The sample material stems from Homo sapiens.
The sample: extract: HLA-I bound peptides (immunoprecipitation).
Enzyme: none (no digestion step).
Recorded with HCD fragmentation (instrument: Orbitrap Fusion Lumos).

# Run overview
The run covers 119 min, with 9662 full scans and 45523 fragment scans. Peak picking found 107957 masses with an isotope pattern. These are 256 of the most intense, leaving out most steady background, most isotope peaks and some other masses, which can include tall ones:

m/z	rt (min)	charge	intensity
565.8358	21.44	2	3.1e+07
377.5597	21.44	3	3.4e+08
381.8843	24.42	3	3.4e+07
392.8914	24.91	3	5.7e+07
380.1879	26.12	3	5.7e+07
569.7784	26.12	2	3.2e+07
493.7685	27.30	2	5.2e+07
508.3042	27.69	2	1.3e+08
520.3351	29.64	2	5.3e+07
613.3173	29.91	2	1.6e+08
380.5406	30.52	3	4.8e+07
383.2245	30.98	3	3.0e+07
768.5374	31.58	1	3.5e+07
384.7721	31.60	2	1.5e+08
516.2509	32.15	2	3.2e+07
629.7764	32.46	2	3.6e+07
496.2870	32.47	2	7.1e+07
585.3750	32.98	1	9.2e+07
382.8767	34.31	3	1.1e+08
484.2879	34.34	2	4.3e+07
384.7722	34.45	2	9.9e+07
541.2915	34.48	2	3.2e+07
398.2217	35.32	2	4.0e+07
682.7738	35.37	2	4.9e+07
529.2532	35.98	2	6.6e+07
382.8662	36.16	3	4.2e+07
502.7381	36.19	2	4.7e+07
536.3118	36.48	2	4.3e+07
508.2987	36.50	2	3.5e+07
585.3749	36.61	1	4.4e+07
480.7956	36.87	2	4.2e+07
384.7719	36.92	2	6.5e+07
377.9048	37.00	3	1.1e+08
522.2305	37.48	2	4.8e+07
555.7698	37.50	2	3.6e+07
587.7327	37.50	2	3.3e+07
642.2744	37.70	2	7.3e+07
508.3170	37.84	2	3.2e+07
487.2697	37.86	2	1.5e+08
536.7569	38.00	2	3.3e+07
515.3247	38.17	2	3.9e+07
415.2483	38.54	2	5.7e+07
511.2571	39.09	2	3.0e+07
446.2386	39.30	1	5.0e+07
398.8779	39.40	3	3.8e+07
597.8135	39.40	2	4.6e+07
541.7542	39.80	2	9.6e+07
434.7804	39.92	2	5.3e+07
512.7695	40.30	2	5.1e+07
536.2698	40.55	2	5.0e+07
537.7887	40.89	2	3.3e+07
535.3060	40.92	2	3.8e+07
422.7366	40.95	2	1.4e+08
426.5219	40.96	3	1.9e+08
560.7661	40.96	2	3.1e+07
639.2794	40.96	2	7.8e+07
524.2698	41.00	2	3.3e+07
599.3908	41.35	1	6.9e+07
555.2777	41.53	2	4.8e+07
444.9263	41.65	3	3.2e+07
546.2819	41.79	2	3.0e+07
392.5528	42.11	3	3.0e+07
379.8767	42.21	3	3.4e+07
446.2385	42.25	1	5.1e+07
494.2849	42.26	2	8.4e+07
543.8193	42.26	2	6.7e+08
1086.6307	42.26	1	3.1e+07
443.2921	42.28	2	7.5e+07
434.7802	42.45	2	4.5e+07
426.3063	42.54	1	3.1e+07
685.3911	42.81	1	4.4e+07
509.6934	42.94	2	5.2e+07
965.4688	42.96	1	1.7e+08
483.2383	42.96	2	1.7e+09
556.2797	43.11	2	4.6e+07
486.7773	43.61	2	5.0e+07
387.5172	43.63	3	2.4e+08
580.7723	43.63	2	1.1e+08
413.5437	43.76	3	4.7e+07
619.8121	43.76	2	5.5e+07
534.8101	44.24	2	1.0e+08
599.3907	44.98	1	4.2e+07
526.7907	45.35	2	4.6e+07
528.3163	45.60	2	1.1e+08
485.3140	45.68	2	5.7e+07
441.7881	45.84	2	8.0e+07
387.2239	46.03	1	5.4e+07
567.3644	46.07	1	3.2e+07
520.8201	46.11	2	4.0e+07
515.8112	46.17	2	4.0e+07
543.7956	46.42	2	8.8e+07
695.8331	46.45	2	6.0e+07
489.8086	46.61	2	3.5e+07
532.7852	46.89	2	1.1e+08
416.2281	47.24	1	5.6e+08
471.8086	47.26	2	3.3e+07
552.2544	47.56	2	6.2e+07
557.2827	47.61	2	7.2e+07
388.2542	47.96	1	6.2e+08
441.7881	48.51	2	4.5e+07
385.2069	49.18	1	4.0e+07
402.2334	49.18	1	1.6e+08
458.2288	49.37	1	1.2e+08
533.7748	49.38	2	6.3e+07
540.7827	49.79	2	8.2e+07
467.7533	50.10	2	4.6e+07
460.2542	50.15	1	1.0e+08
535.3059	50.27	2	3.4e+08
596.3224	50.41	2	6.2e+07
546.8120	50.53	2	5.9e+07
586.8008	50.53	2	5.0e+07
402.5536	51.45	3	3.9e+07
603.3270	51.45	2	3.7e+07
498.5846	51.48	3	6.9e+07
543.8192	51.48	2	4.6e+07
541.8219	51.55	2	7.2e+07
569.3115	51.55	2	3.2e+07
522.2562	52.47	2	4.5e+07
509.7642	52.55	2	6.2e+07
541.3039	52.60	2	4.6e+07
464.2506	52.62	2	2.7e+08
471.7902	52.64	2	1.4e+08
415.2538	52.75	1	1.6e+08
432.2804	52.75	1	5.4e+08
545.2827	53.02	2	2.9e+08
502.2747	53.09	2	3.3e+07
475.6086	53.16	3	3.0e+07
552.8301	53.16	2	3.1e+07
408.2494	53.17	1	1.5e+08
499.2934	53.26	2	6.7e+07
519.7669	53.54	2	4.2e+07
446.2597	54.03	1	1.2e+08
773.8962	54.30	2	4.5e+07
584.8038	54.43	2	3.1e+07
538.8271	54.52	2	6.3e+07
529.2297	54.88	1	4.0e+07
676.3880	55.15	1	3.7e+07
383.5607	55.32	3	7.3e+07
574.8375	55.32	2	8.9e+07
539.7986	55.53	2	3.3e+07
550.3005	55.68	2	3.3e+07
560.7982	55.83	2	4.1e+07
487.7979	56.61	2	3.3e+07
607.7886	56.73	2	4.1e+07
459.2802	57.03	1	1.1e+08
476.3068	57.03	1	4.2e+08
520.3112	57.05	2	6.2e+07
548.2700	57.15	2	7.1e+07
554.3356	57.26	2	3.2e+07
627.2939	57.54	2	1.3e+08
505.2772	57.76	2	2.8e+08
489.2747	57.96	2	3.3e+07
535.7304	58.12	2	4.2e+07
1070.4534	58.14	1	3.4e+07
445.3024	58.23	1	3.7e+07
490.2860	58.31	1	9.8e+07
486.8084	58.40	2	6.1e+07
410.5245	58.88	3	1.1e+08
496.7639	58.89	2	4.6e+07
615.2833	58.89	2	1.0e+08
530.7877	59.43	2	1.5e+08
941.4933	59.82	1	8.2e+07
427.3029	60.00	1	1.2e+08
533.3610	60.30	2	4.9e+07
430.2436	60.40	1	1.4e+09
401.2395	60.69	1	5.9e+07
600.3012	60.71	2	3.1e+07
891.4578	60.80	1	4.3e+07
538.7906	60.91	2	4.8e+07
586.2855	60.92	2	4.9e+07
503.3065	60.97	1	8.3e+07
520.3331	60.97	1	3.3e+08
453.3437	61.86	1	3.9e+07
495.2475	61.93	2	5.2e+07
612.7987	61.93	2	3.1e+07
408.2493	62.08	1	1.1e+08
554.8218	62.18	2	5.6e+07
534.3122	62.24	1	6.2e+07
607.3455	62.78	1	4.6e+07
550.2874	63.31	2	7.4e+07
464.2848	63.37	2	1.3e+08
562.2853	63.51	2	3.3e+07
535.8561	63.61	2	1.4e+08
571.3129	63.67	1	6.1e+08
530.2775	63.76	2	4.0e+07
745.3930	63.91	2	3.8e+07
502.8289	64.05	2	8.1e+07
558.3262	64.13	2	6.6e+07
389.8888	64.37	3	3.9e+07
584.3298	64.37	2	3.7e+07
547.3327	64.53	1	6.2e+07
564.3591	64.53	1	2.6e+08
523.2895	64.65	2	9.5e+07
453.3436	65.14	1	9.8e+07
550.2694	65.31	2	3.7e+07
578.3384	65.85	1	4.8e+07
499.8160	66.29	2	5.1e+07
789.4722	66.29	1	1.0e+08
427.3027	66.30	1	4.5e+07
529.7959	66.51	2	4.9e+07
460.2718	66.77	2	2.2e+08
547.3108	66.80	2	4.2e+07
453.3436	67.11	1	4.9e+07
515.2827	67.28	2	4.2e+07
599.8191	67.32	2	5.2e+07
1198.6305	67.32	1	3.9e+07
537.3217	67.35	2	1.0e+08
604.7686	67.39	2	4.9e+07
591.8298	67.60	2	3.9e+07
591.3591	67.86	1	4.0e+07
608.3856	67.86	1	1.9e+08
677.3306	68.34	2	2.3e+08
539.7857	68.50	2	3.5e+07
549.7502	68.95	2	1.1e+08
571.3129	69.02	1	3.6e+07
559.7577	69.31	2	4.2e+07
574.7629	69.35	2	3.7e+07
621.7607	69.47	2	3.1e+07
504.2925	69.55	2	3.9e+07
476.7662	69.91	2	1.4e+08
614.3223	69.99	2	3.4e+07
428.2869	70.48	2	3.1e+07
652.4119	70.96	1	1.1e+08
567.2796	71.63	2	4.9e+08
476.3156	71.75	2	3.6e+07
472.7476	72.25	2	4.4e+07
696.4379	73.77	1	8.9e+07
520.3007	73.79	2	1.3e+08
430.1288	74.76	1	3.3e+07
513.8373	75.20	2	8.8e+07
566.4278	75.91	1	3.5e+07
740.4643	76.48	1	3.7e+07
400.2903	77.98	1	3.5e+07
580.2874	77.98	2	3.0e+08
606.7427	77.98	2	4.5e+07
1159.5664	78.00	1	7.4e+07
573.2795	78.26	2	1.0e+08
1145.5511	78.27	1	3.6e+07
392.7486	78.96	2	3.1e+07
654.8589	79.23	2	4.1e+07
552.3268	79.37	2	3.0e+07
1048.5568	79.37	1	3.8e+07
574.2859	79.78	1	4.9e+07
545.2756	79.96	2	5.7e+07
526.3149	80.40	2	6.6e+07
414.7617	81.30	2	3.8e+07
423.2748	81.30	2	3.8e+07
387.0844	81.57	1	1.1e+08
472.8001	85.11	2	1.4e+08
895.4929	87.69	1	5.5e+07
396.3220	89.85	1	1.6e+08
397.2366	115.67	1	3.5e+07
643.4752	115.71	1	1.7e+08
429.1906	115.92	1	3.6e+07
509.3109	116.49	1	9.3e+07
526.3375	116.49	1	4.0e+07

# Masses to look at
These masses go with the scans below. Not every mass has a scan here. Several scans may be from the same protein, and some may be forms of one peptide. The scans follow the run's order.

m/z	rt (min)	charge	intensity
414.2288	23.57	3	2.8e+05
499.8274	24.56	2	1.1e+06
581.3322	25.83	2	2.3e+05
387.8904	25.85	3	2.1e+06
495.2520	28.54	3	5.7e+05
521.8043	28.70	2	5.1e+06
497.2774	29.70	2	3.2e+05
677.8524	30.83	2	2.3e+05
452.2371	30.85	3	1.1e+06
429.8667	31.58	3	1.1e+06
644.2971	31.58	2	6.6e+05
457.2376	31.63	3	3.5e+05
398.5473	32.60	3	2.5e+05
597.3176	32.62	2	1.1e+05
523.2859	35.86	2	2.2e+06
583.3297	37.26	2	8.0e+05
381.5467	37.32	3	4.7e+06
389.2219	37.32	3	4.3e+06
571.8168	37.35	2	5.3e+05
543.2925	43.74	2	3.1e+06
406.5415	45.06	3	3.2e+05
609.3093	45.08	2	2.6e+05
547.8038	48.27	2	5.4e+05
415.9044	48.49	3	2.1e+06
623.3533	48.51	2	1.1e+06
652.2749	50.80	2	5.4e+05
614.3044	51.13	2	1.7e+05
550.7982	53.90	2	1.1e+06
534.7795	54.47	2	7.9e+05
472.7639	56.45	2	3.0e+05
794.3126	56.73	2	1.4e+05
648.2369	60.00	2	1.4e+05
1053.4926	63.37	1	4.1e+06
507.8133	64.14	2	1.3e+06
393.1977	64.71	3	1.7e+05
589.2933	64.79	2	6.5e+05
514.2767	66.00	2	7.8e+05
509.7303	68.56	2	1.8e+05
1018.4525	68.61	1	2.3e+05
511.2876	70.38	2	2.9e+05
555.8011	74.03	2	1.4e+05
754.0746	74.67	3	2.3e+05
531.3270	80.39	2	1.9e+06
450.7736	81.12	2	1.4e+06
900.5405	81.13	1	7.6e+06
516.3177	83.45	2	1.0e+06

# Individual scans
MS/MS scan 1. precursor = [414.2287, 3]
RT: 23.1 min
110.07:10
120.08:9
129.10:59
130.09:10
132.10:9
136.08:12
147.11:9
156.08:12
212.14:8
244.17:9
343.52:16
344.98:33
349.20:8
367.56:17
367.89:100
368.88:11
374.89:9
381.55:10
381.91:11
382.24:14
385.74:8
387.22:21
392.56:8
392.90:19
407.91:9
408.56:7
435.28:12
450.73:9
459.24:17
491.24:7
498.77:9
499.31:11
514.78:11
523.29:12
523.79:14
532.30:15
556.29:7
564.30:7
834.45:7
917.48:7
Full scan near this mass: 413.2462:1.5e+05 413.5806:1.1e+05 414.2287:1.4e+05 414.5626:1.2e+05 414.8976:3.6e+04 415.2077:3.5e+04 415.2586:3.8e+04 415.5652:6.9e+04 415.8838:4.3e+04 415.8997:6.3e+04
Fragment annotation: 132.10 (y1 +L); 834.45 (b6); 491.24 (b7++ +M(+15.99)); 917.48 (b7-CH4SO); 392.90 (precursor-CH4SO+++); 408.56 (precursor-NH3+++); 136.08 (Imm-Y)
Leading candidate: KRKEYEM(+15.99)KL (confidence 90%)

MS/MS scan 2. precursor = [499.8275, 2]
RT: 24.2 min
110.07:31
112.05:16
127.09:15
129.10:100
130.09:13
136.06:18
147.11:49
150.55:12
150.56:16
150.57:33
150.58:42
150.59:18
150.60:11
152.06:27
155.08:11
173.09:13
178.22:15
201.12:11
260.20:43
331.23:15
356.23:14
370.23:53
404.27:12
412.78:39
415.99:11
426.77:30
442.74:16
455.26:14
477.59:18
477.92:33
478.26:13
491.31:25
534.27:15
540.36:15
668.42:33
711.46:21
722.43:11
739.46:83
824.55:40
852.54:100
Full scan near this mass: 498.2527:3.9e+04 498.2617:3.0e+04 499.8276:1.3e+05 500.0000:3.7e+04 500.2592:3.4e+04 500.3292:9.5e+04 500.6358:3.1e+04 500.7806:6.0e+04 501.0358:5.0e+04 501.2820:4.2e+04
Fragment annotation: 147.11 (y1 +K); 260.20 (y2 +L); 331.23 (y3 +A); 540.36 (b5); 668.42 (b6 +Q); 739.46 (b7 +A); 370.23 (b7++); 852.54 (b8 +L); 426.77 (b8++); 129.10 (y1-H2O); 130.09 (y1-NH3); 722.43 (b7-NH3); 711.46 (a7); 824.55 (a8); 491.31 (precursor-NH3++)
Leading candidate: KRAALQALK (confidence 65%); else RAKAQIALK (confidence 35%)

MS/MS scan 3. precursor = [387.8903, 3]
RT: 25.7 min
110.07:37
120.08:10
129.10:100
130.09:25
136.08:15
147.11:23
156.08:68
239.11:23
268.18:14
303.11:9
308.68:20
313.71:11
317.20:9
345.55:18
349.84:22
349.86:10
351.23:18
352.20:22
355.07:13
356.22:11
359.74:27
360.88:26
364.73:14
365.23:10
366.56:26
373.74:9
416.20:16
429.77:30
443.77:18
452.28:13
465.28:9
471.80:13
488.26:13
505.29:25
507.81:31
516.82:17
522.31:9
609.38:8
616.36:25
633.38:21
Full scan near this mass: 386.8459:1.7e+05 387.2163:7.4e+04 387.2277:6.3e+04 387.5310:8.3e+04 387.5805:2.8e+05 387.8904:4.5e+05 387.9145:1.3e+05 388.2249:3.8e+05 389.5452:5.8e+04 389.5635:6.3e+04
Fragment annotation: 156.08 (y1 +H); 303.11 (y2 +M(+15.99)); 416.20 (y3 +L); 505.29 (b4); 633.38 (b5 +K); 317.20 (b5++); 373.74 (b6++ +I); 239.11 (y2-CH4SO); 352.20 (y3-CH4SO); 465.28 (y4-CH4SO); 268.18 (b2-NH3); 488.26 (b4-NH3); 616.36 (b5-NH3); 308.68 (b5-NH3++); 364.73 (b6-H2O++); 365.23 (b6-NH3++); 366.56 (precursor-CH4SO+++); 110.07 (Imm-H); 136.08 (Imm-Y)
Leading candidate: KRYGKILM(+15.99)H (confidence 99%)

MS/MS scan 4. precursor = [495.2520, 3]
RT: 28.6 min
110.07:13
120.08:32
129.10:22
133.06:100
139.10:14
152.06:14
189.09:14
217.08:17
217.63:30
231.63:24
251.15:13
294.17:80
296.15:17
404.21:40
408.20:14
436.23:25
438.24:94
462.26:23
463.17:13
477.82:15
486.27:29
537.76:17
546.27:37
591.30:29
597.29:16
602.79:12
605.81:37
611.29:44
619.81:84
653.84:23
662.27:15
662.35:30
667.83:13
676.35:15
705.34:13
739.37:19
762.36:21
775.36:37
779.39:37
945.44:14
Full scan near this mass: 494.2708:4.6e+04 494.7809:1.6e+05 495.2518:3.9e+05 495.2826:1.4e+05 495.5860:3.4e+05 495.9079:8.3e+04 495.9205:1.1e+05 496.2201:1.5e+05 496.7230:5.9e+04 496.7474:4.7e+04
Fragment annotation: 133.06 (y1 +N); 294.17 (b2 +RH); 462.26 (b4 +PA); 231.63 (b4++); 591.30 (b5 +E); 296.15 (b5++); 705.34 (b6 +N); 762.36 (b7 +G); 546.27 (b10++ +KSN); 619.81 (b11++ +F); 676.35 (b12++ +L); 537.76 (b10-NH3++); 611.29 (b11-NH3++); 667.83 (b12-NH3++); 597.29 (int. PAENGK); 110.07 (Imm-H); 120.08 (Imm-F)
Leading candidate: RHPAENGKSNFLN (confidence 99%)

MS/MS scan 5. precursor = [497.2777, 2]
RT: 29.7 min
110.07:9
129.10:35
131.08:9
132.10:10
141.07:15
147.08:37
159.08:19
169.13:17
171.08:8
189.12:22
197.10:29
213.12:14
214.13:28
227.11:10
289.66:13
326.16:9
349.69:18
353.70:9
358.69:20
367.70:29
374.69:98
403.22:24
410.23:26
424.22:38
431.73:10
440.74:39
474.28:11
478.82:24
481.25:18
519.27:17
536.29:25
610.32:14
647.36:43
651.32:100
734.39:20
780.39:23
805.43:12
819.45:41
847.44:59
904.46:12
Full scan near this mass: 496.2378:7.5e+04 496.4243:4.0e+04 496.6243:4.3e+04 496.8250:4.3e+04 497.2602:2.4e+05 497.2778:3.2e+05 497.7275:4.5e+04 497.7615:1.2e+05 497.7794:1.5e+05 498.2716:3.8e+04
Fragment annotation: 132.10 (y1 +L); 189.12 (y2 +G); 519.27 (b4); 647.36 (b5 +K); 734.39 (b6 +S); 367.70 (b6++); 805.43 (b7 +A); 403.22 (b7++); 431.73 (b8++ +G); 227.11 (b2-NH3); 358.69 (b6-H2O++)
Leading candidate: SRFQKSAGL (confidence 99%)

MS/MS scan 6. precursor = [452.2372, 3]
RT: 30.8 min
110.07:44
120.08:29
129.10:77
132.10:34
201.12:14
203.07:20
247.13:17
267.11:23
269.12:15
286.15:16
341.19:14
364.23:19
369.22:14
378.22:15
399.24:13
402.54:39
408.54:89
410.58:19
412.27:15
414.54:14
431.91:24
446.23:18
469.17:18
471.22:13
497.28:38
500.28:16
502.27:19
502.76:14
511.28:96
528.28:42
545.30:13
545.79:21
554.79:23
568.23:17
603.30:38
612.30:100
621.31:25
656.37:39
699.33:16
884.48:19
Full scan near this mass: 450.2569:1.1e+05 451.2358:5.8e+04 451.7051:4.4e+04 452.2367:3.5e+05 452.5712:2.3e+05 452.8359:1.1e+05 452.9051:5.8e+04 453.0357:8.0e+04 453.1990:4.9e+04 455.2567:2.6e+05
Fragment annotation: 132.10 (y1 +L); 247.13 (y2 +D); 471.22 (y4 +HS); 699.33 (y6 +VE); 286.15 (b2 +ER); 399.24 (b3 +I); 528.28 (b4 +E); 656.37 (b5 +K); 378.22 (b6++ +V); 884.48 (b7 +E); 511.28 (b8++ +H); 554.79 (b9++ +S); 612.30 (b10++ +D); 269.12 (b2-NH3); 369.22 (b6-H2O++); 502.27 (b8-H2O++); 502.76 (b8-NH3++); 545.79 (b9-H2O++); 603.30 (b10-H2O++); 500.28 (a4); 446.23 (precursor-H2O+++); 203.07 (int. SD); 267.11 (int. EH); 469.17 (int. EHSD); 110.07 (Imm-H)
Leading candidate: ERIEKVEHSDL (confidence 98%)

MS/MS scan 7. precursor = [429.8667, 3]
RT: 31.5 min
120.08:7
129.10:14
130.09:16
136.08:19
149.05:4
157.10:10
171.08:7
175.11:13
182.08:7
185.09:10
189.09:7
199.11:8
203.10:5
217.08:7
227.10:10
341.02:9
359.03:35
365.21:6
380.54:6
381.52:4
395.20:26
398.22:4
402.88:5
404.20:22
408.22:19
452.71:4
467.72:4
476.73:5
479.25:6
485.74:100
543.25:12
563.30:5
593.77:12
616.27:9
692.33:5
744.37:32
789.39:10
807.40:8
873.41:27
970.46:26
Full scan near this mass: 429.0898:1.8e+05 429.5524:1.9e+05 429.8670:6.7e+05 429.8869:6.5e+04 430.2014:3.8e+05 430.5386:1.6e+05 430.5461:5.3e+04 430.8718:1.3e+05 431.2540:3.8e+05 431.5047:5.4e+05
Fragment annotation: 182.08 (y1 +Y); 616.27 (y4 +RYD); 744.37 (y5 +K); 873.41 (y6 +E); 970.46 (y7 +P); 485.74 (y7++); 543.25 (y8++ +D); 593.77 (y9++ +T); 203.10 (b2 +TT); 476.73 (y7-H2O++); 185.09 (b2-H2O); 175.11 (a2); 189.09 (int. TD-CO); 199.11 (int. PE-CO); 217.08 (int. TD); 227.10 (int. PE); 563.30 (int. KRYD); 789.39 (int. PEKRYD); 136.08 (Imm-Y)
Leading candidate: TTDPEKRYDY (confidence 99%)

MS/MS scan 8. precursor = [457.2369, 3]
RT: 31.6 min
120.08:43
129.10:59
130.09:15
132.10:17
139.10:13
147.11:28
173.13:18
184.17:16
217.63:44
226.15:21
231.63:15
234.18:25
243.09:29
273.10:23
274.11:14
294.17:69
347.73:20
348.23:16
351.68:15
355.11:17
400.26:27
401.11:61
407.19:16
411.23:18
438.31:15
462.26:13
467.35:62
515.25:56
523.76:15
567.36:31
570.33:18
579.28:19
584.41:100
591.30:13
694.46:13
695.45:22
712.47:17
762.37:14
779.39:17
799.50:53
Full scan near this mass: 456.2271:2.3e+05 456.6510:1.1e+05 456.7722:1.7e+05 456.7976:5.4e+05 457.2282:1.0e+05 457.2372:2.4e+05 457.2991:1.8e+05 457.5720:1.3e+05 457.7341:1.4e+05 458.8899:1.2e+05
Relative to scan 4, the neutral mass is about 114.05 Da lighter. The peaks in common include that scan's b2, b4, b4++, b5 and b7.
Fragment annotation: 132.10 (y1 +L); 294.17 (b2 +RH); 462.26 (b4 +PA); 231.63 (b4++); 591.30 (b5 +E); 762.37 (b7 +NG); 120.08 (Imm-F)
Leading candidate: RHPAENGKSNFL (confidence 90%)

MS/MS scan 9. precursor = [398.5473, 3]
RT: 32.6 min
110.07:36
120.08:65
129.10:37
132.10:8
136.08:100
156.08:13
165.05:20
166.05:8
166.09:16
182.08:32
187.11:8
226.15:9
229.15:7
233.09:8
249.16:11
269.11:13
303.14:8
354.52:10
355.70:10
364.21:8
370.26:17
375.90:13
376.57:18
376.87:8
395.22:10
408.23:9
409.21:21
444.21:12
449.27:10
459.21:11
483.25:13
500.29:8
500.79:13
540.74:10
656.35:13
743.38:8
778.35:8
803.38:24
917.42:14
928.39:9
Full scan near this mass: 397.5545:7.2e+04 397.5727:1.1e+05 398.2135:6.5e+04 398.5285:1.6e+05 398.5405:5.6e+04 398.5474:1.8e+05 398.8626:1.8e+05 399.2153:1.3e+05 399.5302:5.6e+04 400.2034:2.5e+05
Fragment annotation: 182.08 (y1 +Y); 269.11 (y2 +S); 656.35 (b6); 395.22 (b4-H2O); 136.08 (Imm-Y)
Leading candidate: ARNAKDVAVSY (confidence 85%)

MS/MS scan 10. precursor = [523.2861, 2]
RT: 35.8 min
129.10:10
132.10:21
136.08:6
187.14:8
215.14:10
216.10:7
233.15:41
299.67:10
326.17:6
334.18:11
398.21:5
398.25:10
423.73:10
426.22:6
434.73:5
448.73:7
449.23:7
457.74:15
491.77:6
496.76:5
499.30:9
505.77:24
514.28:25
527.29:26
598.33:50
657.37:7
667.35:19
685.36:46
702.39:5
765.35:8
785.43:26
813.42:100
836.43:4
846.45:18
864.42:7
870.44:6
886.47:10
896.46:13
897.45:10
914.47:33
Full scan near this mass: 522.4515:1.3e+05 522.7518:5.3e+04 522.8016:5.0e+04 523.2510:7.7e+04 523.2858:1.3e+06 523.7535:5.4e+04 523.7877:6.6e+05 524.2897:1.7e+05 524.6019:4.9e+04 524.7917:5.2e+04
Fragment annotation: 132.10 (y1 +I); 233.15 (y2 +T); 398.25 (b3 +RLQ); 527.29 (b4 +E); 598.33 (b5 +A); 299.67 (b5++); 685.36 (b6 +S); 813.42 (b7 +Q); 914.47 (b8 +T); 457.74 (b8++); 215.14 (y2-H2O); 667.35 (b6-H2O); 334.18 (b6-H2O++); 398.21 (b7-H2O++); 896.46 (b8-H2O); 448.73 (b8-H2O++); 449.23 (b8-NH3++); 499.30 (a4); 657.37 (a6); 785.43 (a7); 886.47 (a8); 514.28 (precursor-H2O++); 216.10 (int. SQ)
Leading candidate: RLQEASQTI (confidence 99%)

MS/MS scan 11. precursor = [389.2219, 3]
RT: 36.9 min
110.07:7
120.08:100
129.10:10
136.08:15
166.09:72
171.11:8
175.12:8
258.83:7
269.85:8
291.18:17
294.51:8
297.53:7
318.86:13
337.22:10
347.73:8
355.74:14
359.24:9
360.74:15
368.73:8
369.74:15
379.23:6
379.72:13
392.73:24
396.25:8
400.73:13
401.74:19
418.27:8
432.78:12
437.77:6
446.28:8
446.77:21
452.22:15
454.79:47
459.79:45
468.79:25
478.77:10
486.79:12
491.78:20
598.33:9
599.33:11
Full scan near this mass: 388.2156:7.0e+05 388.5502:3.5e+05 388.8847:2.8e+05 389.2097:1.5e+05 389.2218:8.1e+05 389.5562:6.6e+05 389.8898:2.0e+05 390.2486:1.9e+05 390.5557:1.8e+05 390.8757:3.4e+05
Fragment annotation: 166.09 (y1 +F); 401.74 (b6++); 392.73 (b6-H2O++); 491.78 (b8-H2O++); 120.08 (Imm-F)
Leading candidate: RRKM(+15.99)LTPTF (confidence 90%)

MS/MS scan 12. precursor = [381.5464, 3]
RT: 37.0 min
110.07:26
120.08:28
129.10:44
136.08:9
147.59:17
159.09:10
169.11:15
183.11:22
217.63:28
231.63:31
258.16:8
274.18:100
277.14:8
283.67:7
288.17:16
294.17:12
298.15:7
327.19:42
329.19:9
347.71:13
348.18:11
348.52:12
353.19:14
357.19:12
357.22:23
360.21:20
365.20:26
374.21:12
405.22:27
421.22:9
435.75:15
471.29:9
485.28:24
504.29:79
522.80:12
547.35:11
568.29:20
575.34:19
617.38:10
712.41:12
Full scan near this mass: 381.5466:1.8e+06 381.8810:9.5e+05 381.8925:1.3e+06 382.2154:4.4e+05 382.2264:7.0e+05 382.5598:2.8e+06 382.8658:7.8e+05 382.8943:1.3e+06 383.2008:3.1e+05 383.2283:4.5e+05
Fragment annotation: 421.22 (y3 +M(+15.99)RV); 568.29 (y4 +F); 294.17 (b2 +HR); 147.59 (b2++); 365.20 (b3 +A); 183.11 (b3++); 231.63 (b4++ +P); 575.34 (b5 +I); 288.17 (b5++); 357.22 (y3-CH4SO); 504.29 (y4-CH4SO); 617.38 (y5-CH4SO); 277.14 (b2-NH3); 348.18 (b3-NH3); 353.19 (b6-NH3++); 547.35 (a5); 360.21 (precursor-CH4SO+++); 110.07 (Imm-H); 120.08 (Imm-F)
Leading candidate: HRAPIFM(+15.99)RV (confidence 99%)

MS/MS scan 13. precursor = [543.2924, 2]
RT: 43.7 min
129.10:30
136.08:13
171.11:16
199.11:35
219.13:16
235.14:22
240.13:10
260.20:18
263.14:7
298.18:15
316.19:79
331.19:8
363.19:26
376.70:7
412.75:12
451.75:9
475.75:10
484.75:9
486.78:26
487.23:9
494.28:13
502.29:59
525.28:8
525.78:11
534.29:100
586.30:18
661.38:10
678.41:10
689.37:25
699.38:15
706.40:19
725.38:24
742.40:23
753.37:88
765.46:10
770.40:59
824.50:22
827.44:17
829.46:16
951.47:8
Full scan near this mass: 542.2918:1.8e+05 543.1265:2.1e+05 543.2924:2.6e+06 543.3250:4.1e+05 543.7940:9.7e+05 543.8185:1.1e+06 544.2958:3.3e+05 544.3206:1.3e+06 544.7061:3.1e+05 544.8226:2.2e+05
Fragment annotation: 219.13 (y2 +TV); 316.19 (y3 +P); 829.46 (y7); 770.40 (b6); 484.75 (b8++ +PT); 298.18 (y3-H2O); 765.46 (y7-CH4SO); 706.40 (b6-CH4SO); 753.37 (b6-NH3); 376.70 (b6-H2O++); 951.47 (b8-NH3); 475.75 (b8-H2O++); 742.40 (a6); 534.29 (precursor-H2O++); 171.11 (int. PT-CO); 199.11 (int. PT)
Leading candidate: QQM(+15.99)RPIPTV (confidence 99%)
Likely co-fragmented peptide: VYSHVIQKL (2+, m/z 543.82): 260.20 (y2); 263.14 (b2); 487.23 (b4); 586.30 (b5); 699.38 (b6); 824.50 (y7); 827.44 (b7)

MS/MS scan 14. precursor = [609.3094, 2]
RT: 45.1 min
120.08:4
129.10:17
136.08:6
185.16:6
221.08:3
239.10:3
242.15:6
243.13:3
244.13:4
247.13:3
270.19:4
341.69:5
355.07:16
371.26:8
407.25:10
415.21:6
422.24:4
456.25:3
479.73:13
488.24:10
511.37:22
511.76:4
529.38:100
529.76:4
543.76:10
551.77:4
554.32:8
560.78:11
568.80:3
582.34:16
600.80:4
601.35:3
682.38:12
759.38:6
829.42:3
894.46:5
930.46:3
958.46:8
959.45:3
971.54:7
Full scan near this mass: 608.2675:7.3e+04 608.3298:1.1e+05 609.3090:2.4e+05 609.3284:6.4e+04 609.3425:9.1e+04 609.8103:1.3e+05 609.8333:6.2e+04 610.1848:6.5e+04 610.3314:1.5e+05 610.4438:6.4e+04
Fragment annotation: 270.19 (b2 +RL); 407.25 (b3 +H); 554.32 (b4 +F); 682.38 (b5 +Q); 341.69 (b5++); 829.42 (b6 +M(+15.99)); 415.21 (b6++); 958.46 (b7 +E); 479.73 (b7++); 543.76 (b8++ +Q); 242.15 (y2-H2O); 243.13 (y2-NH3); 894.46 (b7-CH4SO); 930.46 (a7); 600.80 (precursor-NH3++); 120.08 (Imm-F)
Leading candidate: RLHFQM(+15.99)EQI (confidence 99%)

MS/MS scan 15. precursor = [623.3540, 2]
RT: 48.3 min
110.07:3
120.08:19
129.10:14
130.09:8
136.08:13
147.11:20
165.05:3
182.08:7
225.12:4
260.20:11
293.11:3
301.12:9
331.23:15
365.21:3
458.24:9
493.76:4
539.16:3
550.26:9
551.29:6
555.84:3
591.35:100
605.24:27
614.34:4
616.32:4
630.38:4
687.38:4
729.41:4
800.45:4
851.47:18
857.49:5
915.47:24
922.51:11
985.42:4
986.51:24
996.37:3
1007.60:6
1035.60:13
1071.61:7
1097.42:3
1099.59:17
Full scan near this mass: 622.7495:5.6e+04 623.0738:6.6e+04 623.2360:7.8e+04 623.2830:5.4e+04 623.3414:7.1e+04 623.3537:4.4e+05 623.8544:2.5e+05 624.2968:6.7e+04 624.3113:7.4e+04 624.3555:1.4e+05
Fragment annotation: 147.11 (y1 +K); 260.20 (y2 +L); 331.23 (y3 +A); 630.38 (y6 +LAD); 616.32 (b5); 729.41 (b6 +L); 365.21 (b6++); 800.45 (b7 +A); 915.47 (b8 +D); 458.24 (b8++); 986.51 (b9 +A); 493.76 (b9++); 1099.59 (b10 +L); 129.10 (y1-H2O); 130.09 (y1-NH3); 851.47 (b8-CH4SO); 922.51 (b9-CH4SO); 1035.60 (b10-CH4SO); 591.35 (precursor-CH4SO++); 614.34 (precursor-H2O++)
Leading candidate: VRM(+15.99)NVLADALK (confidence 99%)

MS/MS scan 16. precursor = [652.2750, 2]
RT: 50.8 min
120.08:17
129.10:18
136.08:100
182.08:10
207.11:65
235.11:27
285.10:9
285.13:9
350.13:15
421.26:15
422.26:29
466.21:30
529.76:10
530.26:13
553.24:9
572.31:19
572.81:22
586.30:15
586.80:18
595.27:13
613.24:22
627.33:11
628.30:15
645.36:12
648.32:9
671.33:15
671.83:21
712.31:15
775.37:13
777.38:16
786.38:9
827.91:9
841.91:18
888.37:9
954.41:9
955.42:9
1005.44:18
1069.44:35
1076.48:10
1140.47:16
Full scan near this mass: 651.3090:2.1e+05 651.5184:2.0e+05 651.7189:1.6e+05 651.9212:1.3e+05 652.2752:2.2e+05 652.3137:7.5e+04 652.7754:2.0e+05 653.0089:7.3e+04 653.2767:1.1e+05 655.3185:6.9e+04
Fragment annotation: 182.08 (y1 +Y); 466.21 (y3 +HF); 613.24 (y4 +M(+15.99)); 712.31 (y5 +V); 954.41 (y7 +NQ); 1069.44 (y8 +D); 1140.47 (y9 +A); 235.11 (b2 +YA); 350.13 (b3 +D); 648.32 (y5-CH4SO); 1005.44 (y8-CH4SO); 1076.48 (y9-CH4SO); 207.11 (a2); 285.10 (int. M(+15.99)H); 285.13 (int. HF); 120.08 (Imm-F); 136.08 (Imm-Y); 955.42 (y7 iso1)
Leading candidate: YADNQVM(+15.99)HFY (confidence 99%)

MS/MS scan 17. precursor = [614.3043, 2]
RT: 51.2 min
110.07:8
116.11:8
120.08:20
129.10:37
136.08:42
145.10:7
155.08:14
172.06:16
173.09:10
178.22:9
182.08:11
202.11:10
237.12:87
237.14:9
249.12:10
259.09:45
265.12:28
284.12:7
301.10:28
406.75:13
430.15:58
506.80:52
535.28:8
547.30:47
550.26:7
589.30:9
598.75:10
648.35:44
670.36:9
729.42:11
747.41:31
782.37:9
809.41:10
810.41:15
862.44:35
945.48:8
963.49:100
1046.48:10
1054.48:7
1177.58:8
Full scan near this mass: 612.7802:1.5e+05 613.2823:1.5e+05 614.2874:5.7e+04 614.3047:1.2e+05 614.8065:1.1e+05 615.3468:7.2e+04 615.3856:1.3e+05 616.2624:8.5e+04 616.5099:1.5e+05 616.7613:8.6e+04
Fragment annotation: 547.30 (y4); 648.35 (y5 +T); 747.41 (y6 +V); 862.44 (y7 +D); 963.49 (y8 +T); 265.12 (b2 +TY); 945.48 (y8-H2O); 237.12 (a2); 120.08 (Imm-F); 136.08 (Imm-Y)
Leading candidate: TYTDVTPRQF (confidence 99%)

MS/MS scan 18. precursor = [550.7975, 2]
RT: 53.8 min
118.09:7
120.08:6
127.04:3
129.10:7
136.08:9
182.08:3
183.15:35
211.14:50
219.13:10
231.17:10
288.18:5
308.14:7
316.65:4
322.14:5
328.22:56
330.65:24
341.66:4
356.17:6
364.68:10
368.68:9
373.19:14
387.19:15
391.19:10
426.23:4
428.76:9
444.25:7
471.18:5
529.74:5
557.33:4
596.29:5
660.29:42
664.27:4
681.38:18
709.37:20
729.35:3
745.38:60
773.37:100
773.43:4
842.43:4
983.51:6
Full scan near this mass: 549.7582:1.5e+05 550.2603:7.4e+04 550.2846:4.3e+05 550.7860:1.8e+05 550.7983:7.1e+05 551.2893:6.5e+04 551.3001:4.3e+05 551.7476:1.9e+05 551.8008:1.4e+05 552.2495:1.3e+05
Fragment annotation: 118.09 (y1 +V); 231.17 (y2 +L); 328.22 (y3 +P); 660.29 (b5); 330.65 (b5++); 773.37 (b6 +I); 387.19 (b6++); 983.51 (b8 +PL); 596.29 (b5-CH4SO); 322.14 (b5-NH3++); 709.37 (b6-CH4SO); 745.38 (a6); 183.15 (int. IP-CO); 211.14 (int. IP)
Leading candidate: RQM(+15.99)NNIPLV (confidence 98%)

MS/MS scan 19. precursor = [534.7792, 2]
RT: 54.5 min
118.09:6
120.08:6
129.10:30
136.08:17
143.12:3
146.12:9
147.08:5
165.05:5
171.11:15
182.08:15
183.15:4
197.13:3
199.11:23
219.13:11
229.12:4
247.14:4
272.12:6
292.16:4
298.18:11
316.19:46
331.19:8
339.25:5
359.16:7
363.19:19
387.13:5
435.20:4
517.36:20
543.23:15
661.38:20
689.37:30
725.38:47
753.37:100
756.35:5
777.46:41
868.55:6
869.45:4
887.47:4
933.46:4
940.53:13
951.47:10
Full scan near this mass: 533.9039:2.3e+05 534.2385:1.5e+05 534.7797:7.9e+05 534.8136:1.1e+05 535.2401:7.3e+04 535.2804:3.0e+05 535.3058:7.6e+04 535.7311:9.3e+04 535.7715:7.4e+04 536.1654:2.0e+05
Relative to scan 13, this peptide measures about 17.03 Da lighter. Shared peaks include that scan's y2 and y3. Shifted by that mass: scan 13's b6 to 753.37.
Fragment annotation: 118.09 (y1 +V); 219.13 (y2 +T); 316.19 (y3 +P); 387.13 (b3 +(-17.03)-QQM(+15.99)); 543.23 (b4 +R); 272.12 (b4++); 753.37 (b6 +PI); 951.47 (b8 +PT); 298.18 (y3-H2O); 689.37 (b6-CH4SO); 887.47 (b8-CH4SO); 933.46 (b8-H2O); 725.38 (a6)
Leading candidate: (-17.03)-QQM(+15.99)RPIPTV (confidence 99%)

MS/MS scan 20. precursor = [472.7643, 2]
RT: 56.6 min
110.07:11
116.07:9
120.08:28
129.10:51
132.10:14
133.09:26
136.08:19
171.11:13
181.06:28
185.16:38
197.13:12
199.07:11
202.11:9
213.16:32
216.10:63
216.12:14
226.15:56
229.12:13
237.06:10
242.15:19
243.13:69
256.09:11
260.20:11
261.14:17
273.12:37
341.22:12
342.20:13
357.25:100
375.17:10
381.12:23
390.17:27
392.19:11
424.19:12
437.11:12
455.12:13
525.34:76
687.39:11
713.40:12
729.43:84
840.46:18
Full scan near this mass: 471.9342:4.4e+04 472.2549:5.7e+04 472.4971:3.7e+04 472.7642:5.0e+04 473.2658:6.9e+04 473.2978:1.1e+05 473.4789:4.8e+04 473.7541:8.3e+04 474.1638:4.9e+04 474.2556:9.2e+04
Fragment annotation: 132.10 (y1 +I); 260.20 (y2 +K); 357.25 (y3 +P); 525.34 (y5 +PA); 729.43 (y7 +GF); 216.10 (b2 +SQ); 273.12 (b3 +G); 840.46 (y8-NH3); 199.07 (b2-NH3); 256.09 (b3-NH3); 226.15 (int. PK); 120.08 (Imm-F)
Leading candidate: SQGFPAPKI (confidence 99%)

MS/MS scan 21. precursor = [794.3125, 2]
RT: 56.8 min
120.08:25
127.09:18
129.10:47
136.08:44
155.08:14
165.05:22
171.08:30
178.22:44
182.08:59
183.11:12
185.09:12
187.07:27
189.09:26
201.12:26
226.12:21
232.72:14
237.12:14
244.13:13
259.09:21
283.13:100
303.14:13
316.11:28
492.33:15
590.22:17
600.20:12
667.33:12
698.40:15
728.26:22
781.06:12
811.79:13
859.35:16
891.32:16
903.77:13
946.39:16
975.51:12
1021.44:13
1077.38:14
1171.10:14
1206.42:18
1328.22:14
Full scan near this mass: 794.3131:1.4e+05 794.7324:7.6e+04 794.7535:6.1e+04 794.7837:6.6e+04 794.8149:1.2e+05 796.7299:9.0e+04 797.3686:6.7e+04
Fragment annotation: 182.08 (y1 +Y); 283.13 (y2 +T); 600.20 (b5); 728.26 (b6 +Q); 891.32 (b7 +Y); 1077.38 (b9 +GE); 1206.42 (b10 +E); 171.08 (b2-CH4SO); 316.11 (int. GEE); 136.08 (Imm-Y)
Leading candidate: M(+15.99)SDSYQYGEEVTY (confidence 99%)

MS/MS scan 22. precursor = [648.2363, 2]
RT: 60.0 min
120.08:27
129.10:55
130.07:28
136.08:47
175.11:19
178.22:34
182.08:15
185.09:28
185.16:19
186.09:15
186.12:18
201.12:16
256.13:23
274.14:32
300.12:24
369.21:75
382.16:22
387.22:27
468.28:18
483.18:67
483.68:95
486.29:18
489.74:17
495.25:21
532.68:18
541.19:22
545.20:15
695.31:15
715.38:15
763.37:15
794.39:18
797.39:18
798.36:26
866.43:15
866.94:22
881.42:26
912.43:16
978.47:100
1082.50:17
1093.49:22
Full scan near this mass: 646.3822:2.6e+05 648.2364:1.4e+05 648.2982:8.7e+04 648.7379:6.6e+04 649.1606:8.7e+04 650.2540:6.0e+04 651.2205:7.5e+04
Fragment annotation: no ion series assigned
Leading candidate: none found

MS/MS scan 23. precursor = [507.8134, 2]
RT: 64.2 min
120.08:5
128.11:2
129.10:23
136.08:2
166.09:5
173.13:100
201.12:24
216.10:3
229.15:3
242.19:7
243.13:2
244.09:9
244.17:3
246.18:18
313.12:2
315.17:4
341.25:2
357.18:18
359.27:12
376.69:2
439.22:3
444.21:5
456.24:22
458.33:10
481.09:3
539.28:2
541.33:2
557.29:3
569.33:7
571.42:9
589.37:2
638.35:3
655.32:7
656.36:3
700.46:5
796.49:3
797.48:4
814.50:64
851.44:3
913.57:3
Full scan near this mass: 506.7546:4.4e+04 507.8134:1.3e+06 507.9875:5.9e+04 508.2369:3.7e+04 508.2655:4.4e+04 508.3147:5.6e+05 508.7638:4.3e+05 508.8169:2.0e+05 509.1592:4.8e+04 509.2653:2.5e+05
Fragment annotation: 246.18 (y2 +KV); 359.27 (y3 +L); 458.33 (y4 +V); 571.42 (y5 +I); 700.46 (y6 +E); 814.50 (y7 +N); 913.57 (y8 +V); 201.12 (b2 +TV); 315.17 (b3 +N); 444.21 (b4 +E); 557.29 (b5 +I); 656.36 (b6 +V); 229.15 (y2-NH3); 341.25 (y3-H2O); 796.49 (y7-H2O); 797.48 (y7-NH3); 539.28 (b5-H2O); 638.35 (b6-H2O); 173.13 (a2); 216.10 (int. NE-CO); 242.19 (int. LK); 243.13 (int. EI); 244.09 (int. NE); 357.18 (int. NEI); 456.24 (int. VNEI)
Leading candidate: TVNEIVLKV (confidence 99%)

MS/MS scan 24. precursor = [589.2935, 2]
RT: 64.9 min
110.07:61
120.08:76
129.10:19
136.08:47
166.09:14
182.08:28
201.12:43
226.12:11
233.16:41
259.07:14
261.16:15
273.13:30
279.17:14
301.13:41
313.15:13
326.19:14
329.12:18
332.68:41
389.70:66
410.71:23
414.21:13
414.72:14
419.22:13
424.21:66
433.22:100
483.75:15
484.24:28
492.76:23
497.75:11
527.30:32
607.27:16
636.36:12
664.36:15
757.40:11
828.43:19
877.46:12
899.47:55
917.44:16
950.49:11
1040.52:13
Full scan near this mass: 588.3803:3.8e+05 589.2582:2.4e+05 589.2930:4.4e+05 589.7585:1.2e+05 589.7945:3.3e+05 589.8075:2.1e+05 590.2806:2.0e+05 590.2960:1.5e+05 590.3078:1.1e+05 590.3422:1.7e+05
Fragment annotation: 166.09 (y1 +F); 313.15 (y2 +F); 877.46 (y7); 1040.52 (y8 +Y); 301.13 (b2 +HY); 414.21 (b3 +I); 527.30 (b4 +L); 664.36 (b5 +H); 332.68 (b5++); 389.70 (b6++ +N); 433.22 (b7++ +S); 424.21 (b7-H2O++); 497.75 (b8-H2O++); 273.13 (a2); 636.36 (a5); 110.07 (Imm-H); 120.08 (Imm-F); 136.08 (Imm-Y)
Leading candidate: HYILHNSFF (confidence 99%)

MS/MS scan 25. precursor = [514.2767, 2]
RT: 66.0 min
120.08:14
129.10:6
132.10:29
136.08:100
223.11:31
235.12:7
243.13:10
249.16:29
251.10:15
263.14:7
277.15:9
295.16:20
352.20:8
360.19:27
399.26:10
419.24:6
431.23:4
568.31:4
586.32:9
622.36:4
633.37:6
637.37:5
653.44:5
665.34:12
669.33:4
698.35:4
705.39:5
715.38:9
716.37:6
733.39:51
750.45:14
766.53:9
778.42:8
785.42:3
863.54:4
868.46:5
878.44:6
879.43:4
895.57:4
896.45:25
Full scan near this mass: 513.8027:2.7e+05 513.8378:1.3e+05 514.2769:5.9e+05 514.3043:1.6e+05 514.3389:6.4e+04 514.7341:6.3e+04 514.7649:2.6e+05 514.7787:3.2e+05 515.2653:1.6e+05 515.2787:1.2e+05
Fragment annotation: 132.10 (y1 +I); 295.16 (y2 +Y); 586.32 (b5); 733.39 (b6 +F); 896.45 (b7 +Y); 277.15 (y2-H2O); 568.31 (b5-H2O); 715.38 (b6-H2O); 878.44 (b7-H2O); 705.39 (a6); 868.46 (a7); 243.13 (int. LE); 120.08 (Imm-F); 136.08 (Imm-Y)
Leading candidate: KQLESFYI (confidence 90%)

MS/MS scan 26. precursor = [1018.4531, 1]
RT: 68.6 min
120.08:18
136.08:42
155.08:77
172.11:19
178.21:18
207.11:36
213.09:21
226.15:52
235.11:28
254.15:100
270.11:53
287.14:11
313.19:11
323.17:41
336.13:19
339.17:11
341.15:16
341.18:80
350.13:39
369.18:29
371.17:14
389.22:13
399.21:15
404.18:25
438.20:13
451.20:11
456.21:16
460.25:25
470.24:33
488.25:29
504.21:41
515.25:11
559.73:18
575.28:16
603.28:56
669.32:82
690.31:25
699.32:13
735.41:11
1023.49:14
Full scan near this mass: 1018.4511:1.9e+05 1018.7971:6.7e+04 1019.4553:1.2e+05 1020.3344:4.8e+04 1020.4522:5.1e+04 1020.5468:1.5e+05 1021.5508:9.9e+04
Fragment annotation: 515.25 (y4); 669.32 (y6 +PG); 235.11 (b2 +YA); 350.13 (b3 +D); 504.21 (b5 +PG); 603.28 (b6 +V); 690.31 (b7 +S); 207.11 (a2); 575.28 (a6); 254.15 (int. PGV); 270.11 (int. DPG); 341.15 (int. ADPG); 341.18 (int. PGVS); 369.18 (int. DPGV); 488.25 (int. PGVSF); 120.08 (Imm-F); 136.08 (Imm-Y)
Leading candidate: YADPGVSFY (confidence 99%)

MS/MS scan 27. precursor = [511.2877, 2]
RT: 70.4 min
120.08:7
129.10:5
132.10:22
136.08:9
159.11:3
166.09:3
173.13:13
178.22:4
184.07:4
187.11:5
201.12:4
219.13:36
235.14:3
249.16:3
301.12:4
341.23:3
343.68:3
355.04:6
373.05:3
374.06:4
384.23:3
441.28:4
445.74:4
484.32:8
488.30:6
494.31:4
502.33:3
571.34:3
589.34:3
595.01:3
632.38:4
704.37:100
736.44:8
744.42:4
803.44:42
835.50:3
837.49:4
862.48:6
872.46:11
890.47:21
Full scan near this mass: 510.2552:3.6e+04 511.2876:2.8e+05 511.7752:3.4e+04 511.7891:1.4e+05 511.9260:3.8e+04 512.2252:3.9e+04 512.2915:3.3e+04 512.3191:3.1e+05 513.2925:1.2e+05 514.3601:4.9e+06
Fragment annotation: 132.10 (y1 +I); 219.13 (y2 +S); 341.23 (b3 +RLA); 488.30 (b4 +F); 589.34 (b5 +T); 704.37 (b6 +D); 803.44 (b7 +V); 890.47 (b8 +S); 445.74 (b8++); 201.12 (y2-H2O); 571.34 (b5-H2O); 343.68 (b6-H2O++); 872.46 (b8-H2O); 862.48 (a8); 159.11 (int. VS-CO); 187.11 (int. VS); 120.08 (Imm-F)
Leading candidate: RLAFTDVSI (confidence 99%)

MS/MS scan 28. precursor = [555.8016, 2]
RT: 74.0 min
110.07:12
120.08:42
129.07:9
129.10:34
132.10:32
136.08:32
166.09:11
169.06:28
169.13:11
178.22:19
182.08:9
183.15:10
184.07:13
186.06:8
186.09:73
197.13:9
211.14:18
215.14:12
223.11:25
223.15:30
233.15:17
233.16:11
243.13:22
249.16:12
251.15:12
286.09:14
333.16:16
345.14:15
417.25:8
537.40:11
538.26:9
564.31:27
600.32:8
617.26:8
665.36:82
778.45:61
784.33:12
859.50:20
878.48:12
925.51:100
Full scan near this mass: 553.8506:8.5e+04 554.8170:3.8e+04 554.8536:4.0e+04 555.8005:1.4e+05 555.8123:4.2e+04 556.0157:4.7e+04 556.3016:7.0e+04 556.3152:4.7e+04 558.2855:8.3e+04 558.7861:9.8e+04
Fragment annotation: 132.10 (y1 +I); 417.25 (y3 +RE); 564.31 (y4 +F); 665.36 (y5 +T); 778.45 (y6 +L); 925.51 (y7 +F); 186.09 (b2 +GQ); 333.16 (b3 +F); 243.13 (y2-H2O); 169.06 (b2-NH3); 197.13 (int. LT-H2O); 215.14 (int. LT); 120.08 (Imm-F)
Leading candidate: GQFLTFREI (confidence 99%)

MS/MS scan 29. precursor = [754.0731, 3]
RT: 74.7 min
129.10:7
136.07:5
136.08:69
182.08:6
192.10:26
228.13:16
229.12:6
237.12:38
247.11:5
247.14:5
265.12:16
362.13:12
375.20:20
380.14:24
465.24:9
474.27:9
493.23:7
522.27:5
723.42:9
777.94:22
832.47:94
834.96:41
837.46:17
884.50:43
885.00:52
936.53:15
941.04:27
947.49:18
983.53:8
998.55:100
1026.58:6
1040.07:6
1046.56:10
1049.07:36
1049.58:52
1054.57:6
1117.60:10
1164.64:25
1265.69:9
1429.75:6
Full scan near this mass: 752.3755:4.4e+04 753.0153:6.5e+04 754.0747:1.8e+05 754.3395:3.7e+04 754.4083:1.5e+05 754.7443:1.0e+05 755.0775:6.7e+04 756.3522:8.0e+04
Fragment annotation: 182.08 (y1 +Y); 832.47 (y7); 947.49 (y8 +D); 1046.56 (y9 +V); 1117.60 (y10 +A); 777.94 (y14++); 834.96 (y15++ +N); 884.50 (y16++ +V); 941.04 (y17++ +L); 998.55 (y18++ +D); 1049.07 (y19++ +T); 265.12 (b2 +YT); 380.14 (b3 +D); 493.23 (b4 +L); 983.53 (b18++); 1040.07 (b19++ +L); 247.11 (b2-H2O); 362.13 (b3-H2O); 237.12 (a2); 465.24 (a4); 228.13 (int. NL); 229.12 (int. DL); 136.08 (Imm-Y); 885.00 (y16++ iso1); 1049.58 (y19++ iso1)
Leading candidate: YTDLVNPRAIAVDPIRGNLY (confidence 99%)

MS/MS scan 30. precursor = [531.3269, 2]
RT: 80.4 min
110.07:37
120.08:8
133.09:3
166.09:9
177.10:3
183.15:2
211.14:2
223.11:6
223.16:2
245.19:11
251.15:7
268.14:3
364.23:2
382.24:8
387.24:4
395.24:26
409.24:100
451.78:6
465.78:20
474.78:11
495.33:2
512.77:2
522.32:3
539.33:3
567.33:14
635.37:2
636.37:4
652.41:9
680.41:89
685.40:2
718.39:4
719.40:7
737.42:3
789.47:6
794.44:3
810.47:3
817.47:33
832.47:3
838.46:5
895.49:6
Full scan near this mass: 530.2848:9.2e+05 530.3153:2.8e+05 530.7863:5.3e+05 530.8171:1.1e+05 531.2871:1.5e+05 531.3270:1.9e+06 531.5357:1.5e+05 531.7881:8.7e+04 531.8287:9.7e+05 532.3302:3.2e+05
Fragment annotation: 245.19 (y2 +LL); 382.24 (y3 +H); 495.33 (y4 +L); 268.14 (b2 +(-17.03)-QR); 567.33 (b5 +SVI); 680.41 (b6 +L); 817.47 (b7 +H); 409.24 (b7++); 465.78 (b8++ +L); 364.23 (y3-H2O); 539.33 (a5); 652.41 (a6); 789.47 (a7); 522.32 (precursor-H2O++); 223.16 (int. LH-CO); 251.15 (int. LH); 110.07 (Imm-H)
Leading candidate: (-17.03)-QRSVILHLL (confidence 99%)

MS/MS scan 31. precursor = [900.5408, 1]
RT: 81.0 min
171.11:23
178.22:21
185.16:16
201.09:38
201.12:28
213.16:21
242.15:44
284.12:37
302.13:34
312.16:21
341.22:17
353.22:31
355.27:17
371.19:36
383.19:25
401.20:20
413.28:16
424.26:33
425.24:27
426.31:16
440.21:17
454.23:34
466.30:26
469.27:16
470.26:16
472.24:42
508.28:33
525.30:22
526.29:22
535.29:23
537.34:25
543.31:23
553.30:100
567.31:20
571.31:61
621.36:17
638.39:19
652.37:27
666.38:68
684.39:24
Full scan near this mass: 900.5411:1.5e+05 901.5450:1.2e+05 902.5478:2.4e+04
Fragment annotation: 171.11 (b2 +GL); 242.15 (b3 +A); 371.19 (b4 +E); 472.24 (b5 +T); 571.31 (b6 +V); 684.39 (b7 +L); 454.23 (b5-H2O); 553.30 (b6-H2O); 666.38 (b7-H2O); 543.31 (a6); 284.12 (int. AET-H2O); 302.13 (int. AET); 401.20 (int. AETV); 413.28 (int. TVLV)
Leading candidate: GLAETVLVV (confidence 99%)

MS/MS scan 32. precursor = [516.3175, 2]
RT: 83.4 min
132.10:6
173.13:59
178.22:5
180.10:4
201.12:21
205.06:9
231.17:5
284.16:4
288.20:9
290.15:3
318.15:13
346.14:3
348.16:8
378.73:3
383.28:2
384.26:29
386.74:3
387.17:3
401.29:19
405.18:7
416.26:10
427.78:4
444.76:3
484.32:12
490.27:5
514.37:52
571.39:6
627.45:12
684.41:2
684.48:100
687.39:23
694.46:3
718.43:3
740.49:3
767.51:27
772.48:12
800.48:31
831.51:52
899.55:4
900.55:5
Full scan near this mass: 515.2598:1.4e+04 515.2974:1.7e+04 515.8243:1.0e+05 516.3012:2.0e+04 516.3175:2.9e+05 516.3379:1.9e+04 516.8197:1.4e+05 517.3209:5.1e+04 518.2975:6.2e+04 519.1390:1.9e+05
Fragment annotation: 132.10 (y1 +I); 288.20 (y2 +R); 401.29 (y3 +L); 514.37 (y4 +L); 627.45 (y5 +I); 684.48 (y6 +G); 831.51 (y7 +M(+15.99)); 416.26 (y7++); 201.12 (b2 +SL); 348.16 (b3 +M(+15.99)); 405.18 (b4 +G); 383.28 (y3-H2O); 384.26 (y3-NH3); 767.51 (y7-CH4SO); 284.16 (b3-CH4SO); 387.17 (b4-H2O); 173.13 (a2); 484.32 (precursor-CH4SO++); 205.06 (int. M(+15.99)G); 318.15 (int. LM(+15.99)G)
Leading candidate: SLM(+15.99)GILLRI (confidence 99%)

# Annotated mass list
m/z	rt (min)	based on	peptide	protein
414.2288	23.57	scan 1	KRKEYEM(+15.99)KL	A2M
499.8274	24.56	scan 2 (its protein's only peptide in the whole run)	KRAALQALK (uncertain)	CHMP4B (or a close relative), if the peptide is right (rests on one peptide)
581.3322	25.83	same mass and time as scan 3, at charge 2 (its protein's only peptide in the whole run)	KRYGKILM(+15.99)H	VPS11 (rests on one peptide)
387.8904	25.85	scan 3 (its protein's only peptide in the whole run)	KRYGKILM(+15.99)H	VPS11 (rests on one peptide)
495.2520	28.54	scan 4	RHPAENGKSNFLN	B2M
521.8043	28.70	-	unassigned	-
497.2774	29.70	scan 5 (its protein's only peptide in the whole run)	SRFQKSAGL	BCAS3 (rests on one peptide)
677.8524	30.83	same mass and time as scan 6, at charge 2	ERIEKVEHSDL	B2M
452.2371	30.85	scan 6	ERIEKVEHSDL	B2M
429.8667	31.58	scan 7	TTDPEKRYDY	PLG
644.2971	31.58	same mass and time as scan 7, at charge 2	TTDPEKRYDY	PLG
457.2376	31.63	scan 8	RHPAENGKSNFL	B2M
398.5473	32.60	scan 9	ARNAKDVAVSY	SULT1A1 (or a close relative)
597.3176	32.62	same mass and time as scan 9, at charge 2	ARNAKDVAVSY	SULT1A1 (or a close relative)
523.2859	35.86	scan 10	RLQEASQTI	SMYD4
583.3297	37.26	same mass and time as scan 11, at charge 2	RRKM(+15.99)LTPTF	CYP4V2
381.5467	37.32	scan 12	HRAPIFM(+15.99)RV	SULT1A1 (or a close relative)
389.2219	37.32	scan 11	RRKM(+15.99)LTPTF	CYP4V2
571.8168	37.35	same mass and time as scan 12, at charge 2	HRAPIFM(+15.99)RV	SULT1A1 (or a close relative)
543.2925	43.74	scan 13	QQM(+15.99)RPIPTV	CYP4V2
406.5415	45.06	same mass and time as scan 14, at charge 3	RLHFQM(+15.99)EQI	MX1
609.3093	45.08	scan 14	RLHFQM(+15.99)EQI	MX1
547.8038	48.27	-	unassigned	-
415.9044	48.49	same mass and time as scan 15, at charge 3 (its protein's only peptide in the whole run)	VRM(+15.99)NVLADALK	RPS15A (rests on one peptide)
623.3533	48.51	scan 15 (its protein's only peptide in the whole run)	VRM(+15.99)NVLADALK	RPS15A (rests on one peptide)
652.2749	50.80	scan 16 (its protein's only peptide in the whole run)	YADNQVM(+15.99)HFY	POLE (rests on one peptide)
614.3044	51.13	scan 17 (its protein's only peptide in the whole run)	TYTDVTPRQF	STARD7 (rests on one peptide)
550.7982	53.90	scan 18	RQM(+15.99)NNIPLV	KBTBD6
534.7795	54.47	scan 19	(-17.03)-QQM(+15.99)RPIPTV	CYP4V2
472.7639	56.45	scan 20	SQGFPAPKI	VCAM1
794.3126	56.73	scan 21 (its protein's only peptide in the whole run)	M(+15.99)SDSYQYGEEVTY	CFH (rests on one peptide)
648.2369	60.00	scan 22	unassigned	-
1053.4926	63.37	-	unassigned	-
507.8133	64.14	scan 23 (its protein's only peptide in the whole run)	TVNEIVLKV	MAPKAP1 (rests on one peptide)
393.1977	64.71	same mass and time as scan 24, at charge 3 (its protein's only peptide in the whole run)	HYILHNSFF	TIPARP (rests on one peptide)
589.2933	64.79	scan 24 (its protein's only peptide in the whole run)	HYILHNSFF	TIPARP (rests on one peptide)
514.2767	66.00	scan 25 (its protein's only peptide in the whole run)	KQLESFYI	HEXA (rests on one peptide)
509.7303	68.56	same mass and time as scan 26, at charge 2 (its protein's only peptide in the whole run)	YADPGVSFY	MTURN (rests on one peptide)
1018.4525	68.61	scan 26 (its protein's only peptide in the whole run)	YADPGVSFY	MTURN (rests on one peptide)
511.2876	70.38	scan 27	RLAFTDVSI	MX1
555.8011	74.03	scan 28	GQFLTFREI	UBA6
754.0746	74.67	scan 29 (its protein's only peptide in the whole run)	YTDLVNPRAIAVDPIRGNLY	NID2 (rests on one peptide)
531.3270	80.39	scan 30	(-17.03)-QRSVILHLL	OSBPL11
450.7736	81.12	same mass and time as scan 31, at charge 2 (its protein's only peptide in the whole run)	GLAETVLVV	AOC3 (rests on one peptide)
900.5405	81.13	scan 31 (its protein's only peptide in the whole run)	GLAETVLVV	AOC3 (rests on one peptide)
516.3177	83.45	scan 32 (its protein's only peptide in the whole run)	SLM(+15.99)GILLRI	CARD8 (rests on one peptide)

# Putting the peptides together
- Scans 4, 6 and 8: 3 peptides of Beta-2-microglobulin (B2M, P61769). These scans cover residues 32-44 and 64-74 of its 119 residues.
- Scans 9 and 12: 2 peptides of Sulfotransferase 1A1 (SULT1A1, P50225). These scans cover residues 71-79 and 129-139 of its 295 residues. Each could also come from a close relative.
- Scans 11, 13 and 19: 2 peptides of Cytochrome P450 4V2 (CYP4V2, Q6ZWL3). These scans cover residues 45-53 and 146-154 of its 525 residues.
- Scans 14 and 27: 2 peptides of Interferon-induced GTP-binding protein Mx1 (MX1, P20591). These scans cover residues 481-489 and 522-530 of its 662 residues.